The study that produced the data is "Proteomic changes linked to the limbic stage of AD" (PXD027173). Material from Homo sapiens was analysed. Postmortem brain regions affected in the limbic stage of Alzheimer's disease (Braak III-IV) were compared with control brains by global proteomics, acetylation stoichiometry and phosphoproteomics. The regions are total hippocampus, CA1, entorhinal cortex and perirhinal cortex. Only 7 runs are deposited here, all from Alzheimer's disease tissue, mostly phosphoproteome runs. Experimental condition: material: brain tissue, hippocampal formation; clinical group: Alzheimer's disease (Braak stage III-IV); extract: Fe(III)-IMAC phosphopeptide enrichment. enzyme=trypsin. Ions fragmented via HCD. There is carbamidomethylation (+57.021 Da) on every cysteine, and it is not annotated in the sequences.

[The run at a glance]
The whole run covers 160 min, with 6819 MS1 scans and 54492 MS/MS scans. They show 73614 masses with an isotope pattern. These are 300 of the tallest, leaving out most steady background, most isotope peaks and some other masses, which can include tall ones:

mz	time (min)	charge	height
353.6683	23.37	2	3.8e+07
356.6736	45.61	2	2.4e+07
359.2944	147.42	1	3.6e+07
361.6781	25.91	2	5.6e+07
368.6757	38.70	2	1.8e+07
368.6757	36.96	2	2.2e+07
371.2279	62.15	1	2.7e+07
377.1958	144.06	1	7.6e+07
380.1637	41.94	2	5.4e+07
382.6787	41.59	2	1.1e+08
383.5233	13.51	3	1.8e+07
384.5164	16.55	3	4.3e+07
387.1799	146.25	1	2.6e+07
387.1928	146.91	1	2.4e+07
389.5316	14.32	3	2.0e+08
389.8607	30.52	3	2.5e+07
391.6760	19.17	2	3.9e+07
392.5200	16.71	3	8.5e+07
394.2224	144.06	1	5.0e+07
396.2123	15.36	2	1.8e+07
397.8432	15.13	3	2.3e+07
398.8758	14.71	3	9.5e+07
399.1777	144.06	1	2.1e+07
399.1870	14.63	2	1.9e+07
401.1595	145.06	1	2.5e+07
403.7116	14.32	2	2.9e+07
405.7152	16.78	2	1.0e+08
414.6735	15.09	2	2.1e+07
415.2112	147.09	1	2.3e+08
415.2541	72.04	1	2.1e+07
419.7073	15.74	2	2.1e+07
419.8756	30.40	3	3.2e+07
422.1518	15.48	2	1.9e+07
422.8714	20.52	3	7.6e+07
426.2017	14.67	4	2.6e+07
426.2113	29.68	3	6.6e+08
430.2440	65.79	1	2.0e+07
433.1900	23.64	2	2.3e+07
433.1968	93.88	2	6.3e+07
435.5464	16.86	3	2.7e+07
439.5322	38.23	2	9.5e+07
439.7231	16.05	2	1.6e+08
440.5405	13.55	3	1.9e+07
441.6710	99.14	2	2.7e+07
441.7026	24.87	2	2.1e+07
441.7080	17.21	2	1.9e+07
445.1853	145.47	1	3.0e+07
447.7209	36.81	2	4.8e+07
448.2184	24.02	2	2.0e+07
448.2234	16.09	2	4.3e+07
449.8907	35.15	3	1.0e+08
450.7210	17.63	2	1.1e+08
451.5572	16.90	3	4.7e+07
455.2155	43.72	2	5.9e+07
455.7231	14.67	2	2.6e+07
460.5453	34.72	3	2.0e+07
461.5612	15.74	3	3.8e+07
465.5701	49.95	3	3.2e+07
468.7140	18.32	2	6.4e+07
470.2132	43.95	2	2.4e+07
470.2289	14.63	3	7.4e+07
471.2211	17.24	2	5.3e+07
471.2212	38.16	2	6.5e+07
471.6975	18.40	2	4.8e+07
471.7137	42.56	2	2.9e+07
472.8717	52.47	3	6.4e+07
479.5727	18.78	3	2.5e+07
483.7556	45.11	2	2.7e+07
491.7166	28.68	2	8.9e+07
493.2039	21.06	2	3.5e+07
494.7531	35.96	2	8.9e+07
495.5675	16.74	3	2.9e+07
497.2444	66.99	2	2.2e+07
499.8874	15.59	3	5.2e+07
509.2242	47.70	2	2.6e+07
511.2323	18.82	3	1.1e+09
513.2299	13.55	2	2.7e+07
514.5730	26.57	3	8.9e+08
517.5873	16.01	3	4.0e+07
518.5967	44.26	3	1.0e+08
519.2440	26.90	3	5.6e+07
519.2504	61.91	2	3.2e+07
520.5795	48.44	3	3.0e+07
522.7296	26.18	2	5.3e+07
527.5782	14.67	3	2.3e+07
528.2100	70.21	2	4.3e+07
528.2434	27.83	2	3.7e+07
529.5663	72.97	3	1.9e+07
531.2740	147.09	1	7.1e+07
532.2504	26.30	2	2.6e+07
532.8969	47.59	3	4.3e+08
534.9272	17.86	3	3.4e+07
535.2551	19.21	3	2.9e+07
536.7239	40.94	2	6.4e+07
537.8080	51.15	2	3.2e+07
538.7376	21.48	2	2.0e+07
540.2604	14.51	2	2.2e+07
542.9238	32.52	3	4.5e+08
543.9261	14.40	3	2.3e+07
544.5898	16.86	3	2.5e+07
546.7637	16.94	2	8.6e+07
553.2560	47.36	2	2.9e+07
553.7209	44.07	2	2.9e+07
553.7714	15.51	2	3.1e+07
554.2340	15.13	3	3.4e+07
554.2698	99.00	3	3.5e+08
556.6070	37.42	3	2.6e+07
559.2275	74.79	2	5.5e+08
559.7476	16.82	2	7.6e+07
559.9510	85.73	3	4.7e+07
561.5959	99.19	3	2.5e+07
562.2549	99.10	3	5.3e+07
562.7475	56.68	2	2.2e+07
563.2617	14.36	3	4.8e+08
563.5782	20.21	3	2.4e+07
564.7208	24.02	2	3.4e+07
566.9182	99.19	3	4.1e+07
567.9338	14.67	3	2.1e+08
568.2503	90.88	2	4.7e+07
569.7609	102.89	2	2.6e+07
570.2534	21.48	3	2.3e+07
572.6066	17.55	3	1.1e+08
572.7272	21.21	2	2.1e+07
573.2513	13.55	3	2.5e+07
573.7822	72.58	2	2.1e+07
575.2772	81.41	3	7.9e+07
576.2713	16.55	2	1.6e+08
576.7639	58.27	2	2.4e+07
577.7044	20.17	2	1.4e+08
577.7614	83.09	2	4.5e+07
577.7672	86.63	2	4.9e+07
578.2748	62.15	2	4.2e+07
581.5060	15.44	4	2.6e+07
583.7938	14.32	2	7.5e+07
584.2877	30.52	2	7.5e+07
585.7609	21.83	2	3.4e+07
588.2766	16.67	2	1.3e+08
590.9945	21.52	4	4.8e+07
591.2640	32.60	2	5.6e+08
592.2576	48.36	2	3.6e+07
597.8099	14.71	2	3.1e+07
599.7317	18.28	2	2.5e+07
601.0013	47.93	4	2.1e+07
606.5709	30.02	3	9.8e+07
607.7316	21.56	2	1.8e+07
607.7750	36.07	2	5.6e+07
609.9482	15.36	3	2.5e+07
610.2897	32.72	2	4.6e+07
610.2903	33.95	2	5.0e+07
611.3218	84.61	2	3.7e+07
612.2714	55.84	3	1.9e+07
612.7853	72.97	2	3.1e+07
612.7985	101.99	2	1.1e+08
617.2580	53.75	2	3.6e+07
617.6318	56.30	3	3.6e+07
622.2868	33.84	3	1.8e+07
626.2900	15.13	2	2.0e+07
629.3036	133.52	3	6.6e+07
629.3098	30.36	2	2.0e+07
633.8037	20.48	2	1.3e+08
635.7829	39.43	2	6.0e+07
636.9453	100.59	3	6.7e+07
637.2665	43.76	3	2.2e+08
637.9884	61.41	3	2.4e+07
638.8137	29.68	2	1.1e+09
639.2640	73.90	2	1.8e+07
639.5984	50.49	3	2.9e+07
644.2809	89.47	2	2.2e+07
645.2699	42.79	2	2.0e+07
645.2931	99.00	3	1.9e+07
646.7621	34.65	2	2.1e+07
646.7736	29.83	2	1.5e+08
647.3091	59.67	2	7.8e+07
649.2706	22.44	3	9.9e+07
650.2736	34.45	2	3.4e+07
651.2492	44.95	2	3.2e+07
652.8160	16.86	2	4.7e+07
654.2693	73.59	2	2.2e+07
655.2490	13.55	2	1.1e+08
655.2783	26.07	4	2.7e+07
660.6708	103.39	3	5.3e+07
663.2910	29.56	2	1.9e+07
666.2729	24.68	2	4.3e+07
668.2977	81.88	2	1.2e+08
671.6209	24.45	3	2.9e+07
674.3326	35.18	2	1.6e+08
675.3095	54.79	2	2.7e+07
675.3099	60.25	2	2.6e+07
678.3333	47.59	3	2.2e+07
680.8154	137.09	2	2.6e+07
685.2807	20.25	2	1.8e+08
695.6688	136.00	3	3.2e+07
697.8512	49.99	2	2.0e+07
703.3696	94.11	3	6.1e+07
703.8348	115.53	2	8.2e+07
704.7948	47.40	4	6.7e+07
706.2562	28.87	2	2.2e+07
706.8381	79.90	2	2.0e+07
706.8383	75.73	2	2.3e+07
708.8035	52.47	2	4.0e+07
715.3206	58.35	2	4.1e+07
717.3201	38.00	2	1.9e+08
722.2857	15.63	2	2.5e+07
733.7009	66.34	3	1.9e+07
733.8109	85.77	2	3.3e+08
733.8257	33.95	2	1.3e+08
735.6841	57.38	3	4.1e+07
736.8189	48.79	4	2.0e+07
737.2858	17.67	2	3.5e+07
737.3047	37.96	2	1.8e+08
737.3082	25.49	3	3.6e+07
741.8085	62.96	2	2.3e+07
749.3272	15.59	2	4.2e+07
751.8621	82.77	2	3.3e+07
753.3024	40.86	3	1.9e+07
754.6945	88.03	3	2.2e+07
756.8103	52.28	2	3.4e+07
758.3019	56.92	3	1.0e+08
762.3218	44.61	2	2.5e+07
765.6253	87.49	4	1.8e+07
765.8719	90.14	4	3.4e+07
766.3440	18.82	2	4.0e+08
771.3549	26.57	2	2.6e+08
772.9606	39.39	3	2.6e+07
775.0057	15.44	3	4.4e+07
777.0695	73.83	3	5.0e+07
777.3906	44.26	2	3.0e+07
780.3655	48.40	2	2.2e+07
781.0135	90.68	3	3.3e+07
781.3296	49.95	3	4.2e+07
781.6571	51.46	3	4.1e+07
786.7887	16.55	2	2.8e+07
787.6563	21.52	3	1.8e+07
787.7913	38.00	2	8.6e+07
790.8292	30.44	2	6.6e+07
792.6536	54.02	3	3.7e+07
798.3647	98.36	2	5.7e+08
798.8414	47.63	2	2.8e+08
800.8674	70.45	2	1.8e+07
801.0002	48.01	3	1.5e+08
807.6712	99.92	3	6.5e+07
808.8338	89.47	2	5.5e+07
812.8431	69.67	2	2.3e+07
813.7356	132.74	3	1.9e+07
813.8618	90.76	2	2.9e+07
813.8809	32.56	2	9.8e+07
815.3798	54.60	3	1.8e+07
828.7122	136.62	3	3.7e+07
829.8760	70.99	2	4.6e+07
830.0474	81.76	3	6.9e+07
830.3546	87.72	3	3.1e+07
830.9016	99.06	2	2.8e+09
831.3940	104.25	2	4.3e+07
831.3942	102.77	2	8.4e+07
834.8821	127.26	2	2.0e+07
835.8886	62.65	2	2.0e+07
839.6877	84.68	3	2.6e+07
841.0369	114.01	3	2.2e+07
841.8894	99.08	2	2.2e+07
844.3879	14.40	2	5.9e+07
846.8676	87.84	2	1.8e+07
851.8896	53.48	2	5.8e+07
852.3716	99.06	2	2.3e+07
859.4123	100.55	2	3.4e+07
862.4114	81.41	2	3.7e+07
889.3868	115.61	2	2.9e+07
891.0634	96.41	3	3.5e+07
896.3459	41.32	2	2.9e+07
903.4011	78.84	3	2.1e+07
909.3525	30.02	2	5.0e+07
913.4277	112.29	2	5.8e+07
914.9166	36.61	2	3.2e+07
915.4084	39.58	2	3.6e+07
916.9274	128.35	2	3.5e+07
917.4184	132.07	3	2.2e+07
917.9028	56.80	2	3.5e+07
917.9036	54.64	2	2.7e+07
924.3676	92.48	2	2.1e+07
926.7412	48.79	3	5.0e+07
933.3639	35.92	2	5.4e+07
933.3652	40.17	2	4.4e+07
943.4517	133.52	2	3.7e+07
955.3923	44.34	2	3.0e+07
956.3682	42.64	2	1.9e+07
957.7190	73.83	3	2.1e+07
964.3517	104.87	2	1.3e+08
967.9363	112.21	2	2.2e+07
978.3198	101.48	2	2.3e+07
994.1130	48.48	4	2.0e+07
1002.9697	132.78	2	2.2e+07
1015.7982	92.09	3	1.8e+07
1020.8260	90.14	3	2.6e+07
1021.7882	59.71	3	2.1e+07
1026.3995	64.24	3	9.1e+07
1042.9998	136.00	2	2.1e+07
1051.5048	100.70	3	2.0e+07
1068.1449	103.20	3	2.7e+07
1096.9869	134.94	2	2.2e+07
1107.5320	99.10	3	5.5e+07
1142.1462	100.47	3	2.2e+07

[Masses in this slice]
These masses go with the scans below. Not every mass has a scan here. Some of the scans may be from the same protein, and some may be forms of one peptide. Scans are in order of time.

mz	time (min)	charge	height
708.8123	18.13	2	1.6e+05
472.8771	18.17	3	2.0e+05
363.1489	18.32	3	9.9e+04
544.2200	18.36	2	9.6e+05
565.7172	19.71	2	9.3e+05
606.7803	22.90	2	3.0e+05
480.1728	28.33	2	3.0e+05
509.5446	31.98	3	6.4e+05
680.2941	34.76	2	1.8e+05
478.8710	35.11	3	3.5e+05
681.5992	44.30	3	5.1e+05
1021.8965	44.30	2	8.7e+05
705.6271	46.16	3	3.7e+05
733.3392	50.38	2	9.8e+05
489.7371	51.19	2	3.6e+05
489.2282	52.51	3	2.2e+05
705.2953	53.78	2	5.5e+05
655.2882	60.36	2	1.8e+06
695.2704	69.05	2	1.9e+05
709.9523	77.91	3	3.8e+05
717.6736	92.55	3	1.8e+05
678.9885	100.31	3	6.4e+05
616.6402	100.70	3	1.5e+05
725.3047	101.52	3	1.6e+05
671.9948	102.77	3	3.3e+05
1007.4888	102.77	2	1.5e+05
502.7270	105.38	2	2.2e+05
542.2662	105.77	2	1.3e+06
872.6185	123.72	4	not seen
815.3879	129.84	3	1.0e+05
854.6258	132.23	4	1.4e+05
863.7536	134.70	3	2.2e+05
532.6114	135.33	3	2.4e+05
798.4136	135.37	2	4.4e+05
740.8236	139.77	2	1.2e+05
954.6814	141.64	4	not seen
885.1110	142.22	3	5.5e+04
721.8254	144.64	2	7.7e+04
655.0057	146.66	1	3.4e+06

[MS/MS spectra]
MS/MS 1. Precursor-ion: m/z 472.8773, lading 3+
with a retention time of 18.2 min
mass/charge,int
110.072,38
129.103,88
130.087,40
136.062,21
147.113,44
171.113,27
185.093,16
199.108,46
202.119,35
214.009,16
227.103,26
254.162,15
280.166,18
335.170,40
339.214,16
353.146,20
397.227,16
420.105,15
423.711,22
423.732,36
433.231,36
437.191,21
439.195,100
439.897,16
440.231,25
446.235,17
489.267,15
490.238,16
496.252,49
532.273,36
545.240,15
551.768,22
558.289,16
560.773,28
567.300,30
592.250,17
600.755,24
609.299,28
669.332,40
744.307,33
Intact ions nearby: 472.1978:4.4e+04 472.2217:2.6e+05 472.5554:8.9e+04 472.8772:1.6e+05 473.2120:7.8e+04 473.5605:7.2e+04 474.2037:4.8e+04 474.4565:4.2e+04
Assigned peaks:
- 110.072: Imm-H
- 129.103: y1-H2O
- 130.087: y1-NH3
- 147.113: y1
- 171.113: a2
- 185.093: internal-PS
- 199.108: b2
- 227.103: internal-PE
- 335.170: y7 2+
- 433.231: y9 2+
- 439.195: y13 3+
- 496.252: y11-H3PO4 2+
- 532.273: y6
- 545.240: y11 2+
- 560.773: y12-H3PO4 2+
- 600.755: y12-H2O 2+
- 609.299: y13-H3PO4 2+
- 669.332: y7
Interpretation: TPEGS(ph)PVHGSGPSK (prob. 0.99)
Protein: Adenomatous polyposis coli protein 2 (APC2, O95996)

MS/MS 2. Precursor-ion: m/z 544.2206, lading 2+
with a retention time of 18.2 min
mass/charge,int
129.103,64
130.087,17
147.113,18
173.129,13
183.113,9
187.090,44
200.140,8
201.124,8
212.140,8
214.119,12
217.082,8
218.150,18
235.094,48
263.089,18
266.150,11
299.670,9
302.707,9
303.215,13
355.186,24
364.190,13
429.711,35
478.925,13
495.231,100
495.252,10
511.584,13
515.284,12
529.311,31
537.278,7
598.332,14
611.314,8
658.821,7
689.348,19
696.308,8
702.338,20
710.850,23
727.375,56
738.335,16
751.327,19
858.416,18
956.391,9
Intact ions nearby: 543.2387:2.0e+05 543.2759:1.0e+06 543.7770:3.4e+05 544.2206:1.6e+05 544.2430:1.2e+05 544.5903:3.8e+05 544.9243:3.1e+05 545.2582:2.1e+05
Assigned peaks:
- 129.103: y1-H2O
- 130.087: y1-NH3
- 147.113: y1
- 235.094: a2
- 263.089: b2
- 299.670: y5-H3PO4 2+
- 303.215: y2
- 364.190: y6-H3PO4 2+
- 429.711: y7-H3PO4 2+
- 495.231: precursor-H3PO4 2+
- 529.311: y4
- 598.332: y5-H3PO4
- 696.308: y5
- 727.375: y6-H3PO4
- 858.416: y7-H3PO4
- 956.391: y7
Interpretation: MMES(ph)PERK (prob. 0.99)
Protein: Disks large-associated protein 2 (DLGAP2, Q9P1A6)

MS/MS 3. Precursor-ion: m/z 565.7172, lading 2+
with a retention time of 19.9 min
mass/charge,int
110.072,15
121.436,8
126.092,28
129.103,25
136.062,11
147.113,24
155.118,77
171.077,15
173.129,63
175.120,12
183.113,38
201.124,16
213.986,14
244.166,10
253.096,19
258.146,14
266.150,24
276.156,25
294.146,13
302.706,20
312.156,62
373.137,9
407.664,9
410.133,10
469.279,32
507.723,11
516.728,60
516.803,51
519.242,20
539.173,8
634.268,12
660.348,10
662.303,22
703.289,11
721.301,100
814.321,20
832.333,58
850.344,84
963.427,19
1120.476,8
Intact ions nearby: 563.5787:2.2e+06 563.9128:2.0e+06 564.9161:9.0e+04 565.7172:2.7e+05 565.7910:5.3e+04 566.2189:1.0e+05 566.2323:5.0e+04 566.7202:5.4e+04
Assigned peaks:
- 129.103: y1-H2O
- 147.113: y1
- 183.113: b2-H3PO4
- 253.096: a2
- 258.146: y2-H2O
- 276.156: y2
- 312.156: b3-H3PO4
- 373.137: internal-NEE
- 410.133: b3
- 516.728: precursor-H3PO4 2+
- 519.242: y4
- 634.268: y5
- 703.289: y6-H2O
- 721.301: y6
- 832.333: y7-H2O
- 850.344: y7
- 963.427: y8
Interpretation: S(ph)LESDNEEK (prob. 0.99)
Protein: Neural cell adhesion molecule L1 (L1CAM, P32004)

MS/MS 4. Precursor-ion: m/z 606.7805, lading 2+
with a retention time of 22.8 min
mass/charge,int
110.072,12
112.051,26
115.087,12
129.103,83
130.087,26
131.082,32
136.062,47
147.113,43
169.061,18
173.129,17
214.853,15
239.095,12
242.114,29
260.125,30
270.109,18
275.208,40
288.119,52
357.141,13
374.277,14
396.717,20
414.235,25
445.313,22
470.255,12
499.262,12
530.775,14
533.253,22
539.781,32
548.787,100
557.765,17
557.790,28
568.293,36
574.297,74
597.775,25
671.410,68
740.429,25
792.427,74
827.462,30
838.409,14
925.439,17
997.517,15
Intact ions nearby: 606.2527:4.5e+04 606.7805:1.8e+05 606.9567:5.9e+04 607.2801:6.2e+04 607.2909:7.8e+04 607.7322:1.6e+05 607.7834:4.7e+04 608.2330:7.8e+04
Assigned peaks:
- 129.103: y1-H2O
- 130.087: y1-NH3
- 147.113: y1
- 169.061: b2-H2O
- 260.125: a3
- 270.109: b3-H2O
- 275.208: y2
- 288.119: b3
- 357.141: b4-H2O
- 374.277: y3
- 414.235: y8-H3PO4 2+
- 445.313: y4
- 533.253: y10-H2O 2+
- 557.790: precursor-H3PO4 2+
- 597.775: precursor-H2O 2+
- 671.410: y6
- 740.429: y7-H3PO4
- 827.462: y8-H3PO4
- 838.409: y7
- 925.439: y8
Interpretation: (ac)-SGTSS(ph)PEAVKK (prob. 0.99)
Protein: Protein MON2 homolog (MON2, Q7Z3U7)

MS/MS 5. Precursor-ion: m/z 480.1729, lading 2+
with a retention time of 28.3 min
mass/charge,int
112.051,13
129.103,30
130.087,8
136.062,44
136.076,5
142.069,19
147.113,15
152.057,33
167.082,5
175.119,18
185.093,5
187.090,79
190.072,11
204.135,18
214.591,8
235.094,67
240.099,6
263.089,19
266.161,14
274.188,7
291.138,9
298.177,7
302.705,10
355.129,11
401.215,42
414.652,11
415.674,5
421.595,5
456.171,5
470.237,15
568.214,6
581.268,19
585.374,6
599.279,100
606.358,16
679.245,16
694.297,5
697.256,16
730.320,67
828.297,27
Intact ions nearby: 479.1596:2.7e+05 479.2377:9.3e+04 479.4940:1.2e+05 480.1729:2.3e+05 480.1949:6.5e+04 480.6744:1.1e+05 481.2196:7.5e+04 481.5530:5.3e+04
Against scan 2, the neutral mass is about 128.10 Da lighter. The peaks in common include scan 2's b2. Shifted by that mass: scan 2's y2 to 175.119 (y1 here), y4 to 401.215 (y3 here), y5 to 568.214 (y4 here), y7 to 828.297 (y6 here).
Assigned peaks:
- 175.119: y1
- 235.094: a2
- 263.089: b2
- 401.215: y3
- 414.652: y6 2+
- 470.237: y4-H3PO4
- 568.214: y4
- 599.279: y5-H3PO4
- 679.245: y5-H2O
- 697.256: y5
- 730.320: y6-H3PO4
- 828.297: y6
Interpretation: MMES(ph)PER (prob. 0.99)
Protein: Disks large-associated protein 2 (DLGAP2, Q9P1A6)

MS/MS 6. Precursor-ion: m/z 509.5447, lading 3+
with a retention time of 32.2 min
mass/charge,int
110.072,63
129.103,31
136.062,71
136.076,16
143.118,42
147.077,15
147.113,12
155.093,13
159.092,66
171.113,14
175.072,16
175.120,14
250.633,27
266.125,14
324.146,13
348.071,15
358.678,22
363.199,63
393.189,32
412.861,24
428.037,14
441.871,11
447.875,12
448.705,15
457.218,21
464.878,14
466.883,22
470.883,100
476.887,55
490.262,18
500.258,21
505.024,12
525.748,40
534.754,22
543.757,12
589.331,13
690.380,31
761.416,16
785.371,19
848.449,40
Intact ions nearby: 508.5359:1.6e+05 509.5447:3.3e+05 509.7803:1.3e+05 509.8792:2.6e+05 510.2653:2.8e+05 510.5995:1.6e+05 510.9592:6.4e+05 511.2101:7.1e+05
Assigned peaks:
- 110.072: Imm-H
- 147.077: a2
- 159.092: Imm-W
- 175.072: b2
- 175.120: y1
- 250.633: y4 2+
- 358.678: y6-H3PO4 2+
- 363.199: y3
- 476.887: precursor-H3PO4 3+
- 500.258: y4
- 534.754: y9-H3PO4 2+
Interpretation: SSWHQSS(ph)FHSTR (prob. 0.80); SSWHQS(ph)SFHSTR (prob. 0.15)
Positional isomers that this scan does not fully resolve.
Protein: Plakophilin-2 (PKP2, Q99959)
Likely co-fragmented peptide: GLSATVTGGQK [z=2] - y1 147.113, b2 171.113, y5 490.262, y6 589.331, y7 690.380, y8 761.416, y9 848.449

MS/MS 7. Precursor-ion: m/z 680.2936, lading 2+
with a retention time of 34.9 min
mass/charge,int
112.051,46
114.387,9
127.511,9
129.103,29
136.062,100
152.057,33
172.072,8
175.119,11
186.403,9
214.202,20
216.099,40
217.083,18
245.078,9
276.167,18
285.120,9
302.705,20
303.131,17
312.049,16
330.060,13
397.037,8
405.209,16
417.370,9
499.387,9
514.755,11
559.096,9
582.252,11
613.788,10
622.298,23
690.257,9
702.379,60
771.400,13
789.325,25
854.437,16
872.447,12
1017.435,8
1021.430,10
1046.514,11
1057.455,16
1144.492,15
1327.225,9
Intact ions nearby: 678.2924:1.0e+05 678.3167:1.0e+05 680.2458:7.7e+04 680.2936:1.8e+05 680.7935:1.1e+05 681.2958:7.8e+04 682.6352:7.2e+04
Assigned peaks:
- 175.119: y1
- 216.099: b2
- 276.167: y2
- 285.120: b3-H2O
- 303.131: b3
- 405.209: y3
- 702.379: y6
- 771.400: y7-H3PO4
- 872.447: y8-H3PO4
- 1046.514: y10-H3PO4
- 1057.455: y9
- 1144.492: y10
Interpretation: TNSSTS(ph)PSLETR (prob. 0.98)
Protein: Adenomatous polyposis coli protein 2 (APC2, O95996)

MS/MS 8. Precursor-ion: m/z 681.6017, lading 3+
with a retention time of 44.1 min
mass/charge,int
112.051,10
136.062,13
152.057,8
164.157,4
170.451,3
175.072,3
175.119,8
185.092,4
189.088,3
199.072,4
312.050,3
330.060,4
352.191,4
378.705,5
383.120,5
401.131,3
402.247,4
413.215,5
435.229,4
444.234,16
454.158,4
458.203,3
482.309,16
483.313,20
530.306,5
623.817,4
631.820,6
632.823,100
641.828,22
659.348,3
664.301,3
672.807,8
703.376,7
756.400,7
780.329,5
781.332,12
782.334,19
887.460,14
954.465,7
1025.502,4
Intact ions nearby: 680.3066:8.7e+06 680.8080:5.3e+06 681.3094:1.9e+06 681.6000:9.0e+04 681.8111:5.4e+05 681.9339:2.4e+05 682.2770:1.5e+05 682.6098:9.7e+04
Assigned peaks:
- 175.119: y1
- 189.088: a2
- 199.072: b2-H2O
- 378.705: y6 2+
- 401.131: b4-H2O
- 402.247: y3
- 413.215: y7-H3PO4 2+
- 530.306: y4
- 659.348: y5
- 756.400: y6
- 954.465: y8-H3PO4
- 1025.502: y9-H3PO4
Interpretation: ESDSAEGDEAES(ph)PEQQVR (prob. 0.90)
Protein: Isoform 7 of DENN domain-containing protein 1A (DENND1A, Q8TEH3-7) (or a close relative)

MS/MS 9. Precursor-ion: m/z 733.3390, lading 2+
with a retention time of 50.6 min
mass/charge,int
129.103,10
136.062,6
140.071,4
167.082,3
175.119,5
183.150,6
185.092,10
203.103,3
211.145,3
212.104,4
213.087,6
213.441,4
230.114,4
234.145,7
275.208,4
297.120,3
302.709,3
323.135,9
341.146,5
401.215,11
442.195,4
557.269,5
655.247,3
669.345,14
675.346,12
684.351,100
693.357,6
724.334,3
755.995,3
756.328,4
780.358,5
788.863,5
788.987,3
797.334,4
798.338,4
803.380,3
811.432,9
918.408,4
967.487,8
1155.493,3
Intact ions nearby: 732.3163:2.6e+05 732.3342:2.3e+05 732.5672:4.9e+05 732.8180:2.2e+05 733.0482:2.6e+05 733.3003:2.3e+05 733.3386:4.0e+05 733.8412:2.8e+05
Assigned peaks:
- 167.082: internal-SP-H2O
- 175.119: y1
- 185.092: internal-SP
- 213.087: internal-PD
- 401.215: y3
- 557.269: y5-H3PO4
- 655.247: y5
- 684.351: precursor-H3PO4 2+
- 724.334: precursor-H2O 2+
- 811.432: b7
- 967.487: b9-H3PO4
Interpretation: RLEISPDSS(ph)PER (prob. 0.70); RLEISPDS(ph)SPER (prob. 0.15)
Positional isomers that this scan does not fully resolve.
Protein: Plakophilin-2 (PKP2, Q99959)

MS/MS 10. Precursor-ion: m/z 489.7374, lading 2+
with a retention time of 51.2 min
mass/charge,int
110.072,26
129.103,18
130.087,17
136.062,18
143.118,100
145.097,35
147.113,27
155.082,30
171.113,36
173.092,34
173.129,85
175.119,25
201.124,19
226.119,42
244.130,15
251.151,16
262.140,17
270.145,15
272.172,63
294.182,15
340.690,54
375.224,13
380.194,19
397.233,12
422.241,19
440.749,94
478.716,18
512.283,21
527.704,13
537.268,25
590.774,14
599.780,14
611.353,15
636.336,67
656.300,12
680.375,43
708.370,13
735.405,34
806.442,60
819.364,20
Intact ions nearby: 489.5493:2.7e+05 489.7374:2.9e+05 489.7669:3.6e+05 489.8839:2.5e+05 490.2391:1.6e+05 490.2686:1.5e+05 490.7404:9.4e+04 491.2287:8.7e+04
Assigned peaks:
- 110.072: Imm-H
- 129.103: y1-H2O
- 130.087: y1-NH3
- 147.113: y1
- 173.129: a2
- 201.124: b2
- 244.130: y2-H2O
- 262.140: y2
- 270.145: b3-H3PO4
- 340.690: y6-H3PO4 2+
- 375.224: y3
- 397.233: y7-H3PO4 2+
- 440.749: precursor-H3PO4 2+
- 512.283: y4
- 611.353: y5
- 680.375: y6-H3PO4
Interpretation: SLS(ph)VHIDK (prob. 0.99)
Protein: Alpha-1-syntrophin (SNTA1, Q13424)

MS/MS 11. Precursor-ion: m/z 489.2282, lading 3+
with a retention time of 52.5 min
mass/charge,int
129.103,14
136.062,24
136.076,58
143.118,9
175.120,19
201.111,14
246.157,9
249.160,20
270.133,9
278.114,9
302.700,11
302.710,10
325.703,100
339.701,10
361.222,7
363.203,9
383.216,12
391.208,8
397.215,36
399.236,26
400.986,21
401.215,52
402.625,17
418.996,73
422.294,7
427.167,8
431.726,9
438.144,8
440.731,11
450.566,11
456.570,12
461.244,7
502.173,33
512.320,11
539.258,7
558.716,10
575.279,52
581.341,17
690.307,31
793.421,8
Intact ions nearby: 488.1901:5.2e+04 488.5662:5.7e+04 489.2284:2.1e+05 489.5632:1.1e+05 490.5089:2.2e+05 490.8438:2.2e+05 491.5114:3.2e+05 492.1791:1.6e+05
Assigned peaks:
- 175.120: y1
- 201.111: y3 2+
- 339.701: b6-H3PO4 2+
- 397.215: b7-H3PO4 2+
- 399.236: b3
- 401.215: y3
- 440.731: b8-H3PO4 2+
- 456.570: precursor-H3PO4 3+
- 512.320: b4
- 575.279: y5
- 581.341: b5-H3PO4
- 690.307: y6
- 793.421: b7-H3PO4
Interpretation: RLEIS(ph)PDSSPER (prob. 0.99)
Protein: Plakophilin-2 (PKP2, Q99959)

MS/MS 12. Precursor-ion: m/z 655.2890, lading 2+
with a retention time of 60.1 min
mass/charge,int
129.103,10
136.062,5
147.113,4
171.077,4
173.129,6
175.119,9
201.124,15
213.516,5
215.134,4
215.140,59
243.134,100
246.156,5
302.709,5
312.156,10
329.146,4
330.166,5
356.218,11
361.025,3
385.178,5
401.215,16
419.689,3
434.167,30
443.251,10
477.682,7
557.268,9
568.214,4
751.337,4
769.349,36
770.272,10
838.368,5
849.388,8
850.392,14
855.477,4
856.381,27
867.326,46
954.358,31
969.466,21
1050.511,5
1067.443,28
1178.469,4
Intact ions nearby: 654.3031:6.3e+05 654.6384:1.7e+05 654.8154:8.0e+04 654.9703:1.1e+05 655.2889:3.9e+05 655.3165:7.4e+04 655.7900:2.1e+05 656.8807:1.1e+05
Against scan 11, the neutral mass is about 156.10 Da lighter. Shared peaks include scan 11's y1 and y3. Shifted by that mass: that scan's b3 to 243.134 (b2 here), b4 to 356.218 (b3 here).
Assigned peaks:
- 173.129: internal-IS-CO
- 175.119: y1
- 201.124: internal-IS
- 215.140: a2
- 243.134: b2
- 312.156: internal-EIS-H2O
- 330.166: internal-EIS
- 356.218: b3
- 385.178: y7-H3PO4 2+
- 401.215: y3
- 434.167: y7 2+
- 443.251: b4
- 477.682: y8 2+
- 557.268: y5-H3PO4
- 568.214: y4
- 769.349: y7-H3PO4
- 770.272: y6
- 856.381: y8-H3PO4
- 867.326: y7
- 954.358: y8
- 969.466: y9-H3PO4
- 1067.443: y9
- 1178.469: y10-H2O
Interpretation: LEISPDSS(ph)PER (prob. 0.95)
Protein: Plakophilin-2 (PKP2, Q99959)

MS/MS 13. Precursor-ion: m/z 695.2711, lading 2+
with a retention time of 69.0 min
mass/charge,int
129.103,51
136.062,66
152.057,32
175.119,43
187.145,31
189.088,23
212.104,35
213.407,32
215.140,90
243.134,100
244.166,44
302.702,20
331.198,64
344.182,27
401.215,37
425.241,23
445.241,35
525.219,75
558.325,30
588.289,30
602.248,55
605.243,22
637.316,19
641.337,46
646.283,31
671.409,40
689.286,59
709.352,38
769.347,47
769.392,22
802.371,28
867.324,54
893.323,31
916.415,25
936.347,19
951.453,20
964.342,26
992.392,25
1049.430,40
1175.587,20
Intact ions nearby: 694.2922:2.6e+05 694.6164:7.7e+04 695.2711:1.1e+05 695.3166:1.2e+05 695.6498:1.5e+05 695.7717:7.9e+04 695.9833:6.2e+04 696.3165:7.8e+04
Compared with scan 12, this peptide measures about 79.96 Da heavier. The peaks in common include that scan's b2, y1, y3 and y7.
Assigned peaks:
- 175.119: y1
- 215.140: a2
- 243.134: b2
- 401.215: y3
- 425.241: b4-H3PO4
- 525.219: y9-H3PO4 2+
- 602.248: b5-H2O
- 637.316: b6-H3PO4
- 646.283: precursor-H3PO4 2+
- 769.347: y7-H3PO4
- 867.324: y7
- 936.347: y8-H3PO4
- 1049.430: y9-H3PO4
Interpretation: LEIS(ph)PDSS(ph)PER (prob. 0.80); LEIS(ph)PDS(ph)SPER (prob. 0.20)
Positional isomers that this scan does not fully resolve.
Protein: Plakophilin-2 (PKP2, Q99959)

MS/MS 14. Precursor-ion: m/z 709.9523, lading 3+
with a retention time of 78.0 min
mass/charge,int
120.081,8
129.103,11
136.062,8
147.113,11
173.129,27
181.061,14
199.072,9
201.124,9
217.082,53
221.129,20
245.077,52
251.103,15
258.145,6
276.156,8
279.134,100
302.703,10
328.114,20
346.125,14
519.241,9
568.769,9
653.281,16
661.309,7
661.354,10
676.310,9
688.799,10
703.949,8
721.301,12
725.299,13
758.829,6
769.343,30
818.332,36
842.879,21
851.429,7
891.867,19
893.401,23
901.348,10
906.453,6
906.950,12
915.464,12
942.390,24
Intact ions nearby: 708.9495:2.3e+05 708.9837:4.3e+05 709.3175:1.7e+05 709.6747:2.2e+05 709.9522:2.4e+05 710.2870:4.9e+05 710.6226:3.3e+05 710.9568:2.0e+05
Compared with scan 3, this peptide measures about 997.42 Da heavier. Shared peaks include scan 3's y1, y2, y4 and y6.
Assigned peaks:
- 120.081: Imm-F
- 129.103: y1-H2O
- 147.113: y1
- 217.082: a2
- 245.077: b2
- 258.145: y2-H2O
- 276.156: y2
- 328.114: b3-H2O
- 346.125: b3
- 519.241: y4
- 676.310: y11-H3PO4 2+
- 703.949: precursor-H2O 3+
- 721.301: y6
- 725.299: y11 2+
- 769.343: y13-H3PO4 2+
- 818.332: y13 2+
- 842.879: y14-H3PO4 2+
- 891.867: y14 2+
- 893.401: y15-H3PO4 2+
- 942.390: y15 2+
Interpretation: DETFGEYRS(ph)LESDNEEK (prob. 0.90); DETFGEYRSLES(ph)DNEEK (prob. 0.05)
Positional isomers that this scan does not fully resolve.
Protein: Neural cell adhesion molecule L1 (L1CAM, P32004)

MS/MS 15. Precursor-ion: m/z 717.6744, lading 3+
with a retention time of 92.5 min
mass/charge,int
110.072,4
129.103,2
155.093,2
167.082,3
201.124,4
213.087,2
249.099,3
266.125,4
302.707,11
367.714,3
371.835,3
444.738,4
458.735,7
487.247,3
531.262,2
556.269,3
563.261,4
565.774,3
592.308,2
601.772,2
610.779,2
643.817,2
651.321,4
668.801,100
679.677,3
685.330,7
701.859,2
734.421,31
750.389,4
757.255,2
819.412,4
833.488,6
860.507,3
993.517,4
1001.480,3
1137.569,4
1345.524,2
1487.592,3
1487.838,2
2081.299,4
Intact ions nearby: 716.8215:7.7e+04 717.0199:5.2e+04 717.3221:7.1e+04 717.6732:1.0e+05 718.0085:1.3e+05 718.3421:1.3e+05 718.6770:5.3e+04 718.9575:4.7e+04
Assigned peaks:
- 110.072: Imm-H
- 249.099: b2-NH3
- 266.125: b2
- 367.714: y6 2+
- 458.735: b10-H3PO4 2+
- 487.247: b11-H3PO4 2+
- 563.261: b6-NH3
- 610.779: b13-H3PO4 2+
- 651.321: b7
- 701.859: y13-H3PO4 2+
- 734.421: y6
- 750.389: b8
- 819.412: b9-H3PO4
- 833.488: y7
- 993.517: y8
- 1137.569: y10
Interpretation: HQAAATAVS(ph)PGSCVPSLYVR (prob. 0.90)
Protein: Adenomatous polyposis coli protein 2 (APC2, O95996)

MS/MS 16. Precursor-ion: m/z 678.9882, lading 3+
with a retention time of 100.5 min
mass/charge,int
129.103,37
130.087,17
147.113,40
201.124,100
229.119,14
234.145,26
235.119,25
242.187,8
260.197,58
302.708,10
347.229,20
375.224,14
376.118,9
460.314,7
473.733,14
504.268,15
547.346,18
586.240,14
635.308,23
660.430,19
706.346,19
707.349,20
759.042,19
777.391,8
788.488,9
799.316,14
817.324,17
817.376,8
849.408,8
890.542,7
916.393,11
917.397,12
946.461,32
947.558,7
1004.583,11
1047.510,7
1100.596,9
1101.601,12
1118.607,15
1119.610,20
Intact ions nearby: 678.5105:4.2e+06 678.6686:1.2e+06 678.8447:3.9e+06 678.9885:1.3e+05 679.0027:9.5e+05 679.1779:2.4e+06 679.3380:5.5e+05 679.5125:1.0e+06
Assigned peaks:
- 473.733: y9 2+
- 777.391: b10-H3PO4
- 849.408: y8
- 946.461: y9
- 1047.510: y10
Interpretation: S(ph)PSGGAAGPLLTPSQSLDGSR (prob. 0.55)
Protein: BTB/POZ domain-containing protein KCTD12 (KCTD12, Q96CX2), if the peptide is right

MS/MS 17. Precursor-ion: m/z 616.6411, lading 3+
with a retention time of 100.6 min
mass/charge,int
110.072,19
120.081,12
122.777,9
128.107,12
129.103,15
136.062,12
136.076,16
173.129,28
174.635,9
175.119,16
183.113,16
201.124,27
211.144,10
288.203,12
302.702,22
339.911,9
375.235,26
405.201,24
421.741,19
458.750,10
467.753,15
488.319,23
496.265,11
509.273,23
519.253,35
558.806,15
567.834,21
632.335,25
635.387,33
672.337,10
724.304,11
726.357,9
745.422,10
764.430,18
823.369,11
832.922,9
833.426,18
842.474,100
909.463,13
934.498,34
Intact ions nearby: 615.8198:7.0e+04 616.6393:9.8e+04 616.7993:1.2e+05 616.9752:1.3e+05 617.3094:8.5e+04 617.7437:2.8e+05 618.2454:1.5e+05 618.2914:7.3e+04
Assigned peaks:
- 110.072: Imm-H
- 136.076: Imm-Y
- 175.119: y1
- 183.113: b2-H3PO4
- 405.201: b7-H3PO4 2+
- 421.741: y8 2+
- 519.253: y5
- 632.335: y6
- 672.337: b6-H3PO4
- 726.357: internal-PTYQHV
- 745.422: y7
- 842.474: y8
Interpretation: LS(ph)PTYQHVPLLEGASR (prob. 0.80); LSPT(ph)YQHVPLLEGASR (prob. 0.20)
Positional isomers that this scan does not fully resolve.
Protein: Adenomatous polyposis coli protein 2 (APC2, O95996)

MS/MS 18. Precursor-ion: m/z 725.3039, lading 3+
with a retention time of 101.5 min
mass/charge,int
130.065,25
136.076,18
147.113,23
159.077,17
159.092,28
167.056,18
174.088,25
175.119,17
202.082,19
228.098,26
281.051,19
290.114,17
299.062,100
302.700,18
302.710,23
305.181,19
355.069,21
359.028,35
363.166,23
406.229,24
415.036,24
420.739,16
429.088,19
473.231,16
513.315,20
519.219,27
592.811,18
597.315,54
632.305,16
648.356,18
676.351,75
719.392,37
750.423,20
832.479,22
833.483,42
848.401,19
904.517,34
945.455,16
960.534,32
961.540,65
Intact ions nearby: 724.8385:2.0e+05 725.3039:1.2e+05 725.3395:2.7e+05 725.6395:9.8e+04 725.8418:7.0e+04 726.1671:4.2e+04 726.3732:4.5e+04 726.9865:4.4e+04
Assigned peaks:
- 159.092: Imm-W
- 174.088: a2
- 175.119: y1
- 202.082: b2
- 473.231: y8 2+
- 513.315: y4
- 750.423: y7-H3PO4
- 848.401: y7
- 945.455: y8
Interpretation: NSTGGTSVGWDS(ph)PPAS(ph)PLQR (prob. 0.65); NSTGGTS(ph)VGWDSPPAS(ph)PLQR (prob. 0.15); NST(ph)GGTSVGWDSPPAS(ph)PLQR (prob. 0.05)
Positional isomers that this scan does not fully resolve.
Protein: Alpha-1-syntrophin (SNTA1, Q13424)

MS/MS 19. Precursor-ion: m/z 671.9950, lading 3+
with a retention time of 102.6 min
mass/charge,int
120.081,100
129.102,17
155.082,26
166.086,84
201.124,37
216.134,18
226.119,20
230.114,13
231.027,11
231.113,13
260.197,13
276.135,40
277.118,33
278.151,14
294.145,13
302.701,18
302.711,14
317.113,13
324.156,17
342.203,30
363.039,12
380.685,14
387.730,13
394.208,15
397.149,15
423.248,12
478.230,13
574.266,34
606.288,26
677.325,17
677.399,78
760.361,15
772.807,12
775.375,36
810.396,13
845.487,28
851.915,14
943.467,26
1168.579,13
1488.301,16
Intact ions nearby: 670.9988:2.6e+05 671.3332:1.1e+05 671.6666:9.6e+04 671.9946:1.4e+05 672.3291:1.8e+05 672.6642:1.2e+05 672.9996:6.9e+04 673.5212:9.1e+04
Assigned peaks:
- 120.081: Imm-F
- 155.082: internal-GP
- 166.086: y1
- 216.134: b2
- 226.119: internal-PQ
- 230.114: internal-TQ
- 276.135: y2-H2O
- 277.118: y2-NH3
- 294.145: y2
- 324.156: internal-PPE
- 387.730: b8-H3PO4 2+
- 394.208: internal-PAPQ
- 397.149: b3
- 423.248: b9-H3PO4 2+
- 606.288: internal-PQGPPE
- 677.399: b7-H3PO4
- 775.375: b7
- 810.396: b16 2+
- 845.487: b9-H3PO4
- 851.915: b17-H2O 2+
- 943.467: b9
- 1168.579: b11
Interpretation: SKT(ph)PPLAPAPQGPPEATQF (prob. 0.95)
Protein: Adenomatous polyposis coli protein 2 (APC2, O95996)

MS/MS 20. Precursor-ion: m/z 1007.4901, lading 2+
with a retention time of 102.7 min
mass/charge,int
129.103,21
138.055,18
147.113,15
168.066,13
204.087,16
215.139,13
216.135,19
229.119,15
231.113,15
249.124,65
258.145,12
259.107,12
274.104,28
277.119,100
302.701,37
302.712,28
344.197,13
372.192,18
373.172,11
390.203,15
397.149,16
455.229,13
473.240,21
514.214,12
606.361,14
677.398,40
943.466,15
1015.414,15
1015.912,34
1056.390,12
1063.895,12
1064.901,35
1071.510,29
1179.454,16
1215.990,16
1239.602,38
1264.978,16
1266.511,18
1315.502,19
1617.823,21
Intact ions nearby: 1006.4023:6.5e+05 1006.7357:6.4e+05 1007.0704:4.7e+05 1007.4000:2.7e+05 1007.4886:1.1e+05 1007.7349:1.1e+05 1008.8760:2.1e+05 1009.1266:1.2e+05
Same neutral mass as scan 19, in a different charge state and at about the same time. Shared peaks include scan 19's b2, b3 and b9.
Assigned peaks:
- 216.135: b2
- 277.119: y2-NH3
- 397.149: b3
- 606.361: b6-H3PO4
- 677.398: b7-H3PO4
- 943.466: b9
- 1071.510: y10
- 1239.602: y12
- 1617.823: y16
Interpretation: SKT(ph)PPLAPAPQGPPEATQF (prob. 0.60); S(ph)KTPPLAPAPQGPPEATQF (prob. 0.20)
Positional isomers that this scan does not fully resolve.
Protein: Adenomatous polyposis coli protein 2 (APC2, O95996), if the peptide is right

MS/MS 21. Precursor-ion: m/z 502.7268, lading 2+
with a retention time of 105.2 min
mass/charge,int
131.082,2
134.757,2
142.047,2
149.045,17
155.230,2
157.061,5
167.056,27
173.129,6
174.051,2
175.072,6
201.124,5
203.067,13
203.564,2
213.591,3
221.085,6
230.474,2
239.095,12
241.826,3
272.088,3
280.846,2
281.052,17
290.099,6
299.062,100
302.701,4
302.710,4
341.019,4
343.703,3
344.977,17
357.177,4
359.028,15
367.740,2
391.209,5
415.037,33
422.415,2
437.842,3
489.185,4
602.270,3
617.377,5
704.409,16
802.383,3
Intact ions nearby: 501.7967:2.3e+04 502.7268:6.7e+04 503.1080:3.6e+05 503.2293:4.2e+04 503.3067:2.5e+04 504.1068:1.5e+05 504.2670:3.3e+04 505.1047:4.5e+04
Assigned peaks:
- 175.072: a2
- 203.067: b2
- 272.088: b3-H2O
- 290.099: b3
- 391.209: y3-H3PO4
- 489.185: y3
- 602.270: y4
- 617.377: y5-H3PO4
- 704.409: y6-H3PO4
- 802.383: y6
Interpretation: SDSLLS(ph)FR (prob. 0.99)
Protein: Cdc42 effector protein 1 (CDC42EP1, Q00587)

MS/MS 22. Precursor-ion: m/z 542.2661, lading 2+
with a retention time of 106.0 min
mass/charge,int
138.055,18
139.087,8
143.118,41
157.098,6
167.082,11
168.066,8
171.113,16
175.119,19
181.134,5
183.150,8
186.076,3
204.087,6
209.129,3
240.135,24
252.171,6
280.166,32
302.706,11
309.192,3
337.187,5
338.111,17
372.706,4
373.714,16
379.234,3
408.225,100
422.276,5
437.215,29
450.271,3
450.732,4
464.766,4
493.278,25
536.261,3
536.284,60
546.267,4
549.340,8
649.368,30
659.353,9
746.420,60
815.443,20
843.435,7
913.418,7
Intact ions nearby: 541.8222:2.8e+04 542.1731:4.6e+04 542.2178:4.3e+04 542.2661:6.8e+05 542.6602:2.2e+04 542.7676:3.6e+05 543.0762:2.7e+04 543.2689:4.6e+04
Assigned peaks:
- 143.118: a2
- 171.113: b2
- 175.119: y1
- 240.135: b3-H3PO4
- 337.187: b4-H3PO4
- 338.111: b3
- 373.714: y6 2+
- 408.225: y7-H3PO4 2+
- 437.215: y3
- 450.271: b5-H3PO4
- 464.766: y8-H3PO4 2+
- 493.278: precursor-H3PO4 2+
- 536.284: y4
- 549.340: b6-H3PO4
- 649.368: y5
- 746.420: y6
- 815.443: y7-H3PO4
- 913.418: y7
Interpretation: GIS(ph)PIVFDR (prob. 0.99)
Protein: YTH domain-containing protein 1 (YTHDC1, Q96MU7)

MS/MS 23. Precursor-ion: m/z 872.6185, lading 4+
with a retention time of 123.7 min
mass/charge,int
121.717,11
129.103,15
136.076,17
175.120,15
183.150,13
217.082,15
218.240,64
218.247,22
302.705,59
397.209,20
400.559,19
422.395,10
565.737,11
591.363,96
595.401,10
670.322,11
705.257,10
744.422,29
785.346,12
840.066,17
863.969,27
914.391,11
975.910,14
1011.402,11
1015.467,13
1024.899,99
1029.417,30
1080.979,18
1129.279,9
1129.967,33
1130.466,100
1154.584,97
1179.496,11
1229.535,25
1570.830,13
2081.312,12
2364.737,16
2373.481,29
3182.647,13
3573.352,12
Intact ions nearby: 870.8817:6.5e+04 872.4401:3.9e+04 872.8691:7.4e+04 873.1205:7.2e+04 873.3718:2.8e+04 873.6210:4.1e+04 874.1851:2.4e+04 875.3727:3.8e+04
Assigned peaks:
- 129.103: y1-H2O
- 136.076: Imm-Y
- 217.082: internal-ES
- 397.209: y3
- 565.737: y9 2+
- 670.322: y5
- 785.346: y6
- 914.391: y7
- 975.910: b18-H3PO4 2+
- 1011.402: y8-H2O
- 1024.899: b18 2+
- 1029.417: y8
- 1080.979: b20-H3PO4 2+
- 1129.967: b20 2+
- 1130.466: y9
- 1179.496: b21 2+
- 1229.535: y10
Interpretation: HS(ph)AESSTSEDNSPEHPYLPLVTDEDSWYSK (prob. 0.25); HSAESSTSEDNS(ph)PEHPYLPLVTDEDSWYSK (prob. 0.25); HSAES(ph)STSEDNSPEHPYLPLVTDEDSWYSK (prob. 0.15); HSAESS(ph)TSEDNSPEHPYLPLVTDEDSWYSK (prob. 0.10)
Positional isomers that this scan does not fully resolve.
Protein: RUN domain-containing protein 3A (RUNDC3A, Q59EK9), if the peptide is right

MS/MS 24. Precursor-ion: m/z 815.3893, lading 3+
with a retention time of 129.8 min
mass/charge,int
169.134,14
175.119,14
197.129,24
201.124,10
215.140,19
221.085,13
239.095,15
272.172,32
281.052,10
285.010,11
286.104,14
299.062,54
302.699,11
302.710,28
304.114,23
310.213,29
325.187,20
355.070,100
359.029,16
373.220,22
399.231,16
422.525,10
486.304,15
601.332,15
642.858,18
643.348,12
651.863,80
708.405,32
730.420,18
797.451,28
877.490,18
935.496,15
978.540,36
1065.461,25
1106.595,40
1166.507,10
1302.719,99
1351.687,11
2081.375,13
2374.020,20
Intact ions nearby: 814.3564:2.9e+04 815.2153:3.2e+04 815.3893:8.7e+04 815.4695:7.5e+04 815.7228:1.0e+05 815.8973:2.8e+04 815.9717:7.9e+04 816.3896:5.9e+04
Assigned peaks:
- 175.119: y1
- 272.172: y2
- 286.104: b3-H2O
- 304.114: b3
- 373.220: y3
- 399.231: y7 2+
- 486.304: y4
- 601.332: y5
- 797.451: y7
- 1166.507: y10
Interpretation: SSEVSLTSSVTSLDSS(ph)PVDLTPR (prob. 0.55); SSEVSLTSSVTSLDS(ph)SPVDLTPR (prob. 0.30)
Positional isomers that this scan does not fully resolve.
Protein: 5'-AMP-activated protein kinase catalytic subunit alpha-1 (PRKAA1, Q13131)

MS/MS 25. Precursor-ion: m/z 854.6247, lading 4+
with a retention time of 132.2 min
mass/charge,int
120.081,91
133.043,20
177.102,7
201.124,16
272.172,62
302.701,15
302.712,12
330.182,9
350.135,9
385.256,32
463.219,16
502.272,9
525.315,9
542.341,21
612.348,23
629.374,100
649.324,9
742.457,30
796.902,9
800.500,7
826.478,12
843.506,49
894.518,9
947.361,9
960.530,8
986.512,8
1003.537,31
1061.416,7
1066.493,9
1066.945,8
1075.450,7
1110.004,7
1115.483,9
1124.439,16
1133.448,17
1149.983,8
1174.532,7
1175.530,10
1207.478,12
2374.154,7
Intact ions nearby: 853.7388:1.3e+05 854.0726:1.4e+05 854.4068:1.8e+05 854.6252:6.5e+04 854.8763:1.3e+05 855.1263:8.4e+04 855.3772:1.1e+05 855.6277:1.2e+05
Assigned peaks:
- 120.081: Imm-F
- 133.043: Imm-C(cam)
- 201.124: b2
- 272.172: y2
- 330.182: b3-H2O
- 350.135: internal-SFD
- 385.256: y3
- 463.219: b4
- 947.361: b18 2+
- 1061.416: b20 2+
- 1124.439: b22-H2O 2+
- 1133.448: b22 2+
Interpretation: LSFDSS(ph)PTSSTDGHSSYGLDSGFCTISRLPR isolated at M+1 (prob. 0.25); LSFDSSPTSSTDGHS(ph)SYGLDSGFCTISRLPR isolated at M+1 (prob. 0.05); LSFDSSPTS(ph)STDGHSSYGLDSGFCTISRLPR isolated at M+1 (prob. 0.05); LSFDSSPTSS(ph)TDGHSSYGLDSGFCTISRLPR isolated at M+1 (prob. 0.05)
Positional isomers that this scan does not fully resolve.
Protein: Cdc42 effector protein 1 (CDC42EP1, Q00587), if the peptide is right

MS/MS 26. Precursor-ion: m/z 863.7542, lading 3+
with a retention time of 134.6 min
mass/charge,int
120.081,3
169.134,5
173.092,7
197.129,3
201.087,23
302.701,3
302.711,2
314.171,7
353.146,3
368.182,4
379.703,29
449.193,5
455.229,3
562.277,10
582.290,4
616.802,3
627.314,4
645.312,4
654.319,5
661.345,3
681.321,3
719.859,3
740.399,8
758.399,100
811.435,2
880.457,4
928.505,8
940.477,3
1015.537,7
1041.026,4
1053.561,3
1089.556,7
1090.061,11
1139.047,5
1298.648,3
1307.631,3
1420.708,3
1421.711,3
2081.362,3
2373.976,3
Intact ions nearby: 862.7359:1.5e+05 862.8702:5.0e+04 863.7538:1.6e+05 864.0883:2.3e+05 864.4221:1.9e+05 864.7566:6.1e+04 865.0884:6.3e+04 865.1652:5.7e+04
Assigned peaks:
- 169.134: internal-PV-CO
- 173.092: a2
- 197.129: internal-PV
- 201.087: b2
- 314.171: b3
- 379.703: y6 2+
- 449.193: y3
- 455.229: internal-PPPY
- 562.277: y4
- 627.314: internal-PPPYTA
- 661.345: y5
- 719.859: y14-H3PO4 2+
- 758.399: y6
- 928.505: y8
- 940.477: b9
- 1015.537: y9
- 1041.026: y20-H3PO4 2+
- 1053.561: b10
- 1089.556: y21-H3PO4 2+
- 1090.061: y21-H3PO4 2+ M+1
- 1298.648: y12
Interpretation: AELPPPYTAIAS(ph)PDASGIPVINCR (prob. 0.99)
Protein: Type 2 phosphatidylinositol 4,5-bisphosphate 4-phosphatase (PIP4P2, Q8N4L2)

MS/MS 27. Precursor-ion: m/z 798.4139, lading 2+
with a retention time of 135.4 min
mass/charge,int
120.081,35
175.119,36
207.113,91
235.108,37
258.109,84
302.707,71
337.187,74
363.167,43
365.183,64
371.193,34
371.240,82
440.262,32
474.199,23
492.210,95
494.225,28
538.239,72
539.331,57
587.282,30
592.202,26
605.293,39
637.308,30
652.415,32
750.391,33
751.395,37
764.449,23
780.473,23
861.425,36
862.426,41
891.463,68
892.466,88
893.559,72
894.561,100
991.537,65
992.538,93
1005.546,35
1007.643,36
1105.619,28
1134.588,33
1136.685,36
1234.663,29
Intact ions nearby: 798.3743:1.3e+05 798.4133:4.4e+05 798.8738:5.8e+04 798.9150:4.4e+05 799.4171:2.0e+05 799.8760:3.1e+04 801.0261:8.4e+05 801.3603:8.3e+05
Assigned peaks:
- 120.081: Imm-F
- 175.119: y1
- 207.113: a2
- 235.108: b2
- 258.109: internal-QE
- 363.167: b3
- 371.193: internal-QEI
- 371.240: y3
- 440.262: y4-H3PO4
- 474.199: b4-H2O
- 492.210: b4
- 538.239: y4
- 539.331: y5-H3PO4
- 587.282: b5-H2O
- 605.293: b5
- 637.308: y5
- 652.415: y6-H3PO4
- 750.391: y6
- 780.473: y7-H3PO4
- 861.425: y7-NH3
- 893.559: y8-H3PO4
- 991.537: y8
Interpretation: SFQEILQIVS(ph)PVR (prob. 0.99)
Protein: Protein MON2 homolog (MON2, Q7Z3U7)

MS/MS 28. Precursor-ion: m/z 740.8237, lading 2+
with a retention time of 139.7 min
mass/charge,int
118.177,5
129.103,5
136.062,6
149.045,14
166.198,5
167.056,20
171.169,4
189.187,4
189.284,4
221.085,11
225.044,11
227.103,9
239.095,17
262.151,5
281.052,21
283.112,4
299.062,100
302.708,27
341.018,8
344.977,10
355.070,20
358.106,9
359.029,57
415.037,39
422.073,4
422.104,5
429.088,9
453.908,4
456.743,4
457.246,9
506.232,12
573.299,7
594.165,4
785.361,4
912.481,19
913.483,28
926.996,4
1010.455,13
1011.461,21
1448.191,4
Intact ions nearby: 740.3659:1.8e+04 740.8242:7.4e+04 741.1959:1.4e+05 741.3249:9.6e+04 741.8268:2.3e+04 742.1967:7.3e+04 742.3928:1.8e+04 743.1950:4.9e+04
Assigned peaks:
- 262.151: y2
- 358.106: b3
- 456.743: y8-H3PO4 2+
- 573.299: y5-H3PO4
- 912.481: y8-H3PO4
- 1010.455: y8
Interpretation: (pyro)-QDMLPEIES(ph)LSR (prob. 0.85)
Protein: Cadherin-20 (CDH20, Q9HBT6)

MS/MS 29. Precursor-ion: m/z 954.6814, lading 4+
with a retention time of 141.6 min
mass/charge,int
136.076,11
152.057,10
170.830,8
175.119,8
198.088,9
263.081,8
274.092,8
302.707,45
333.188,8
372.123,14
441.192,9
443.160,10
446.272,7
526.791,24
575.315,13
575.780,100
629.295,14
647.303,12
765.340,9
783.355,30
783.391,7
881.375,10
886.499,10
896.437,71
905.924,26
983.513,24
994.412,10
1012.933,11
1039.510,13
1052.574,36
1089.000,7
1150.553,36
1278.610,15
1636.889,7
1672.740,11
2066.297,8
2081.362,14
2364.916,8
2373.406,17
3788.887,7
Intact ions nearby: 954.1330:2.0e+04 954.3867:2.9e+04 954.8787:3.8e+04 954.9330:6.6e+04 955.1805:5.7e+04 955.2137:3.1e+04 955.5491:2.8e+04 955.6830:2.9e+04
Assigned peaks:
- 136.076: Imm-Y
- 175.119: y1
- 333.188: y3
- 446.272: y4
- 526.791: y10-H3PO4 2+
- 575.315: y5
- 575.780: y10 2+
- 647.303: internal-PLGYSE
- 783.355: b8-H3PO4
- 886.499: y8
- 896.437: b9-H3PO4
- 994.412: b9
- 1039.510: y21-H3PO4 2+
- 1052.574: y10-H3PO4
- 1150.553: y10
- 1278.610: y12
Interpretation: EGS(ph)LGDELLPLGYSEPEQQEGASAGAPS(ph)PTLELASR (prob. 0.90)
Protein: BTB/POZ domain-containing protein KCTD12 (KCTD12, Q96CX2)

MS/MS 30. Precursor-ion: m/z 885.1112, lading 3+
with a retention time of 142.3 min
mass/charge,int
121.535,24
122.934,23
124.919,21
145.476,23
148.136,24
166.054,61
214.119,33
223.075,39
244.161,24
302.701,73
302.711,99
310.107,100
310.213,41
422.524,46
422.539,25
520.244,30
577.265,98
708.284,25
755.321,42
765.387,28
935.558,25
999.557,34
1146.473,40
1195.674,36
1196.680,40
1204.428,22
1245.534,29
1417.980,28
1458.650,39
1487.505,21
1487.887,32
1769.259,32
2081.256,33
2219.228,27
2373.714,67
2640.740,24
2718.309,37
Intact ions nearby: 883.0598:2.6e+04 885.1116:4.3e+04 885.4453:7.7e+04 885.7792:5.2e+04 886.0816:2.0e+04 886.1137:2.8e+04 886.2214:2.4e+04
Assigned peaks:
- 166.054: y1
- 223.075: y2
- 310.107: y3
- 310.213: internal-PVL
- 520.244: y5
- 577.265: y6
- 755.321: b7-H3PO4
- 935.558: y10-CH4SO
- 999.557: y10
- 1146.473: b10
- 1195.674: y12
- 1196.680: y12 M+1
- 1245.534: b11
- 1458.650: b13
Interpretation: DSDKPET(ph)PPVVNVPVPVLIGPISGM(ox) (prob. 0.75); DS(ph)DKPETPPVVNVPVPVLIGPISGM(ox) (prob. 0.10)
Positional isomers that this scan does not fully resolve.
Protein: Protein MON2 homolog (MON2, Q7Z3U7)

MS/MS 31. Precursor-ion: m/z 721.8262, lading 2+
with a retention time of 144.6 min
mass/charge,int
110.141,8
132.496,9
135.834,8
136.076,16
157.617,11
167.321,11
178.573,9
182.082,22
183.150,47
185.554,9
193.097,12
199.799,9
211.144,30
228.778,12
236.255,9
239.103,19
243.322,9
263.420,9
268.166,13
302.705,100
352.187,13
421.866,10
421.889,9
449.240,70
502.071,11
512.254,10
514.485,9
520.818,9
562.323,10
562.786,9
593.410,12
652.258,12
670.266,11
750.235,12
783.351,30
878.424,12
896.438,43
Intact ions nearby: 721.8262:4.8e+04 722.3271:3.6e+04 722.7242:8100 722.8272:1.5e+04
Assigned peaks:
- 136.076: Imm-Y
- 182.082: y1
- 239.103: y2
- 268.166: internal-PLG
- 352.187: y3
- 449.240: y4
- 562.323: y5
- 670.266: b7-H3PO4
- 750.235: b7-H2O
- 783.351: b8-H3PO4
- 896.438: b9-H3PO4
Interpretation: EGS(ph)LGDELLPLGY (prob. 0.99)
Protein: BTB/POZ domain-containing protein KCTD12 (KCTD12, Q96CX2)

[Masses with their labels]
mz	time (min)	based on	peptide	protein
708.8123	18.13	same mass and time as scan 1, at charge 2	TPEGS(ph)PVHGSGPSK	APC2
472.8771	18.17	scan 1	TPEGS(ph)PVHGSGPSK	APC2
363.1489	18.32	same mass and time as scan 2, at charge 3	MMES(ph)PERK	DLGAP2
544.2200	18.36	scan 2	MMES(ph)PERK	DLGAP2
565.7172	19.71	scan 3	S(ph)LESDNEEK	L1CAM
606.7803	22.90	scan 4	(ac)-SGTSS(ph)PEAVKK	MON2
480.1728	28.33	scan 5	MMES(ph)PER	DLGAP2
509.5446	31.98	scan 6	SSWHQSS(ph)FHSTR (site uncertain)	PKP2
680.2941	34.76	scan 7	TNSSTS(ph)PSLETR	APC2
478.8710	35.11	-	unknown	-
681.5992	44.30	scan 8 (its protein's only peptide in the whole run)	ESDSAEGDEAES(ph)PEQQVR	DENND1A (or a close relative) (rests on one peptide)
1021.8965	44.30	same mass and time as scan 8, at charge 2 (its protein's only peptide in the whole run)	ESDSAEGDEAES(ph)PEQQVR	DENND1A (or a close relative) (rests on one peptide)
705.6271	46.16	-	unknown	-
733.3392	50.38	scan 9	RLEISPDSS(ph)PER (site uncertain)	PKP2
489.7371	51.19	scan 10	SLS(ph)VHIDK	SNTA1
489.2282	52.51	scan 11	RLEIS(ph)PDSSPER	PKP2
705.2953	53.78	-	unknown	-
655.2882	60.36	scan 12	LEISPDSS(ph)PER	PKP2
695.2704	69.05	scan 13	LEIS(ph)PDSS(ph)PER (site uncertain)	PKP2
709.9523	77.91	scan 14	DETFGEYRS(ph)LESDNEEK (site uncertain)	L1CAM
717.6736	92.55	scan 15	HQAAATAVS(ph)PGSCVPSLYVR	APC2
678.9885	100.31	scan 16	S(ph)PSGGAAGPLLTPSQSLDGSR (uncertain)	KCTD12, if the peptide is right
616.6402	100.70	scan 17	LS(ph)PTYQHVPLLEGASR (site uncertain)	APC2
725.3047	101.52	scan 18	NSTGGTSVGWDS(ph)PPAS(ph)PLQR (site uncertain)	SNTA1
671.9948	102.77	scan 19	SKT(ph)PPLAPAPQGPPEATQF	APC2
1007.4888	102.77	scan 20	SKT(ph)PPLAPAPQGPPEATQF (uncertain)	APC2, if the peptide is right
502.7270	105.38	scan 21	SDSLLS(ph)FR	CDC42EP1
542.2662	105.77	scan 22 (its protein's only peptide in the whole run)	GIS(ph)PIVFDR	YTHDC1 (rests on one peptide)
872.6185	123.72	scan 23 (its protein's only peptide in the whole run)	HS(ph)AESSTSEDNSPEHPYLPLVTDEDSWYSK (only a guess)	RUNDC3A, if the peptide is right (rests on one peptide)
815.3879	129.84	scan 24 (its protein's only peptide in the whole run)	SSEVSLTSSVTSLDSS(ph)PVDLTPR (site uncertain)	PRKAA1 (rests on one peptide)
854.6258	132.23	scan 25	LSFDSS(ph)PTSSTDGHSSYGLDSGFCTISRLPR isolated at M+1 (only a guess)	CDC42EP1, if the peptide is right
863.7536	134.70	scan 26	AELPPPYTAIAS(ph)PDASGIPVINCR	PIP4P2
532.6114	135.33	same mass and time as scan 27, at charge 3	SFQEILQIVS(ph)PVR	MON2
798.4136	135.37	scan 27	SFQEILQIVS(ph)PVR	MON2
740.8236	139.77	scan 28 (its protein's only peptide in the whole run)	(pyro)-QDMLPEIES(ph)LSR	CDH20 (rests on one peptide)
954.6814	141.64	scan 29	EGS(ph)LGDELLPLGYSEPEQQEGASAGAPS(ph)PTLELASR	KCTD12
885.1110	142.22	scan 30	DSDKPET(ph)PPVVNVPVPVLIGPISGM(ox) (site uncertain)	MON2
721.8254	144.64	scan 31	EGS(ph)LGDELLPLGY	KCTD12
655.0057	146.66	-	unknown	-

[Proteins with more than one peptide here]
- Scans 1, 7, 15, 17 and 19: 5 peptides of Adenomatous polyposis coli protein 2 (APC2, O95996). These scans cover residues 104-117, 702-721, 995-1010, 1211-1229 and 2201-2212 of its 2303 residues. Scan 20 may belong here too.
- Scans 2 and 5: 2 peptides of Disks large-associated protein 2 (DLGAP2, Q9P1A6). These scans cover residues 975-982 of its 1054 residues.
- Scans 3 and 14: 2 peptides of Neural cell adhesion molecule L1 (L1CAM, P32004). These scans cover residues 1170-1186 of its 1257 residues.
- Scans 4, 27 and 30: 3 peptides of Protein MON2 homolog (MON2, Q7Z3U7). These scans cover residues 2-12 and 1168-1205 of its 1717 residues.
- Scans 6, 9, 11, 12 and 13: 3 peptides of Plakophilin-2 (PKP2, Q99959). These scans cover residues 147-158 and 288-299 of its 881 residues.
- Scans 10 and 18: 2 peptides of Alpha-1-syntrophin (SNTA1, Q13424). These scans cover residues 178-197 and 422-429 of its 505 residues.
- Scans 29 and 31: 2 peptides of BTB/POZ domain-containing protein KCTD12 (KCTD12, Q96CX2). These scans cover residues 149-184 of its 325 residues. Scan 16 may belong here too.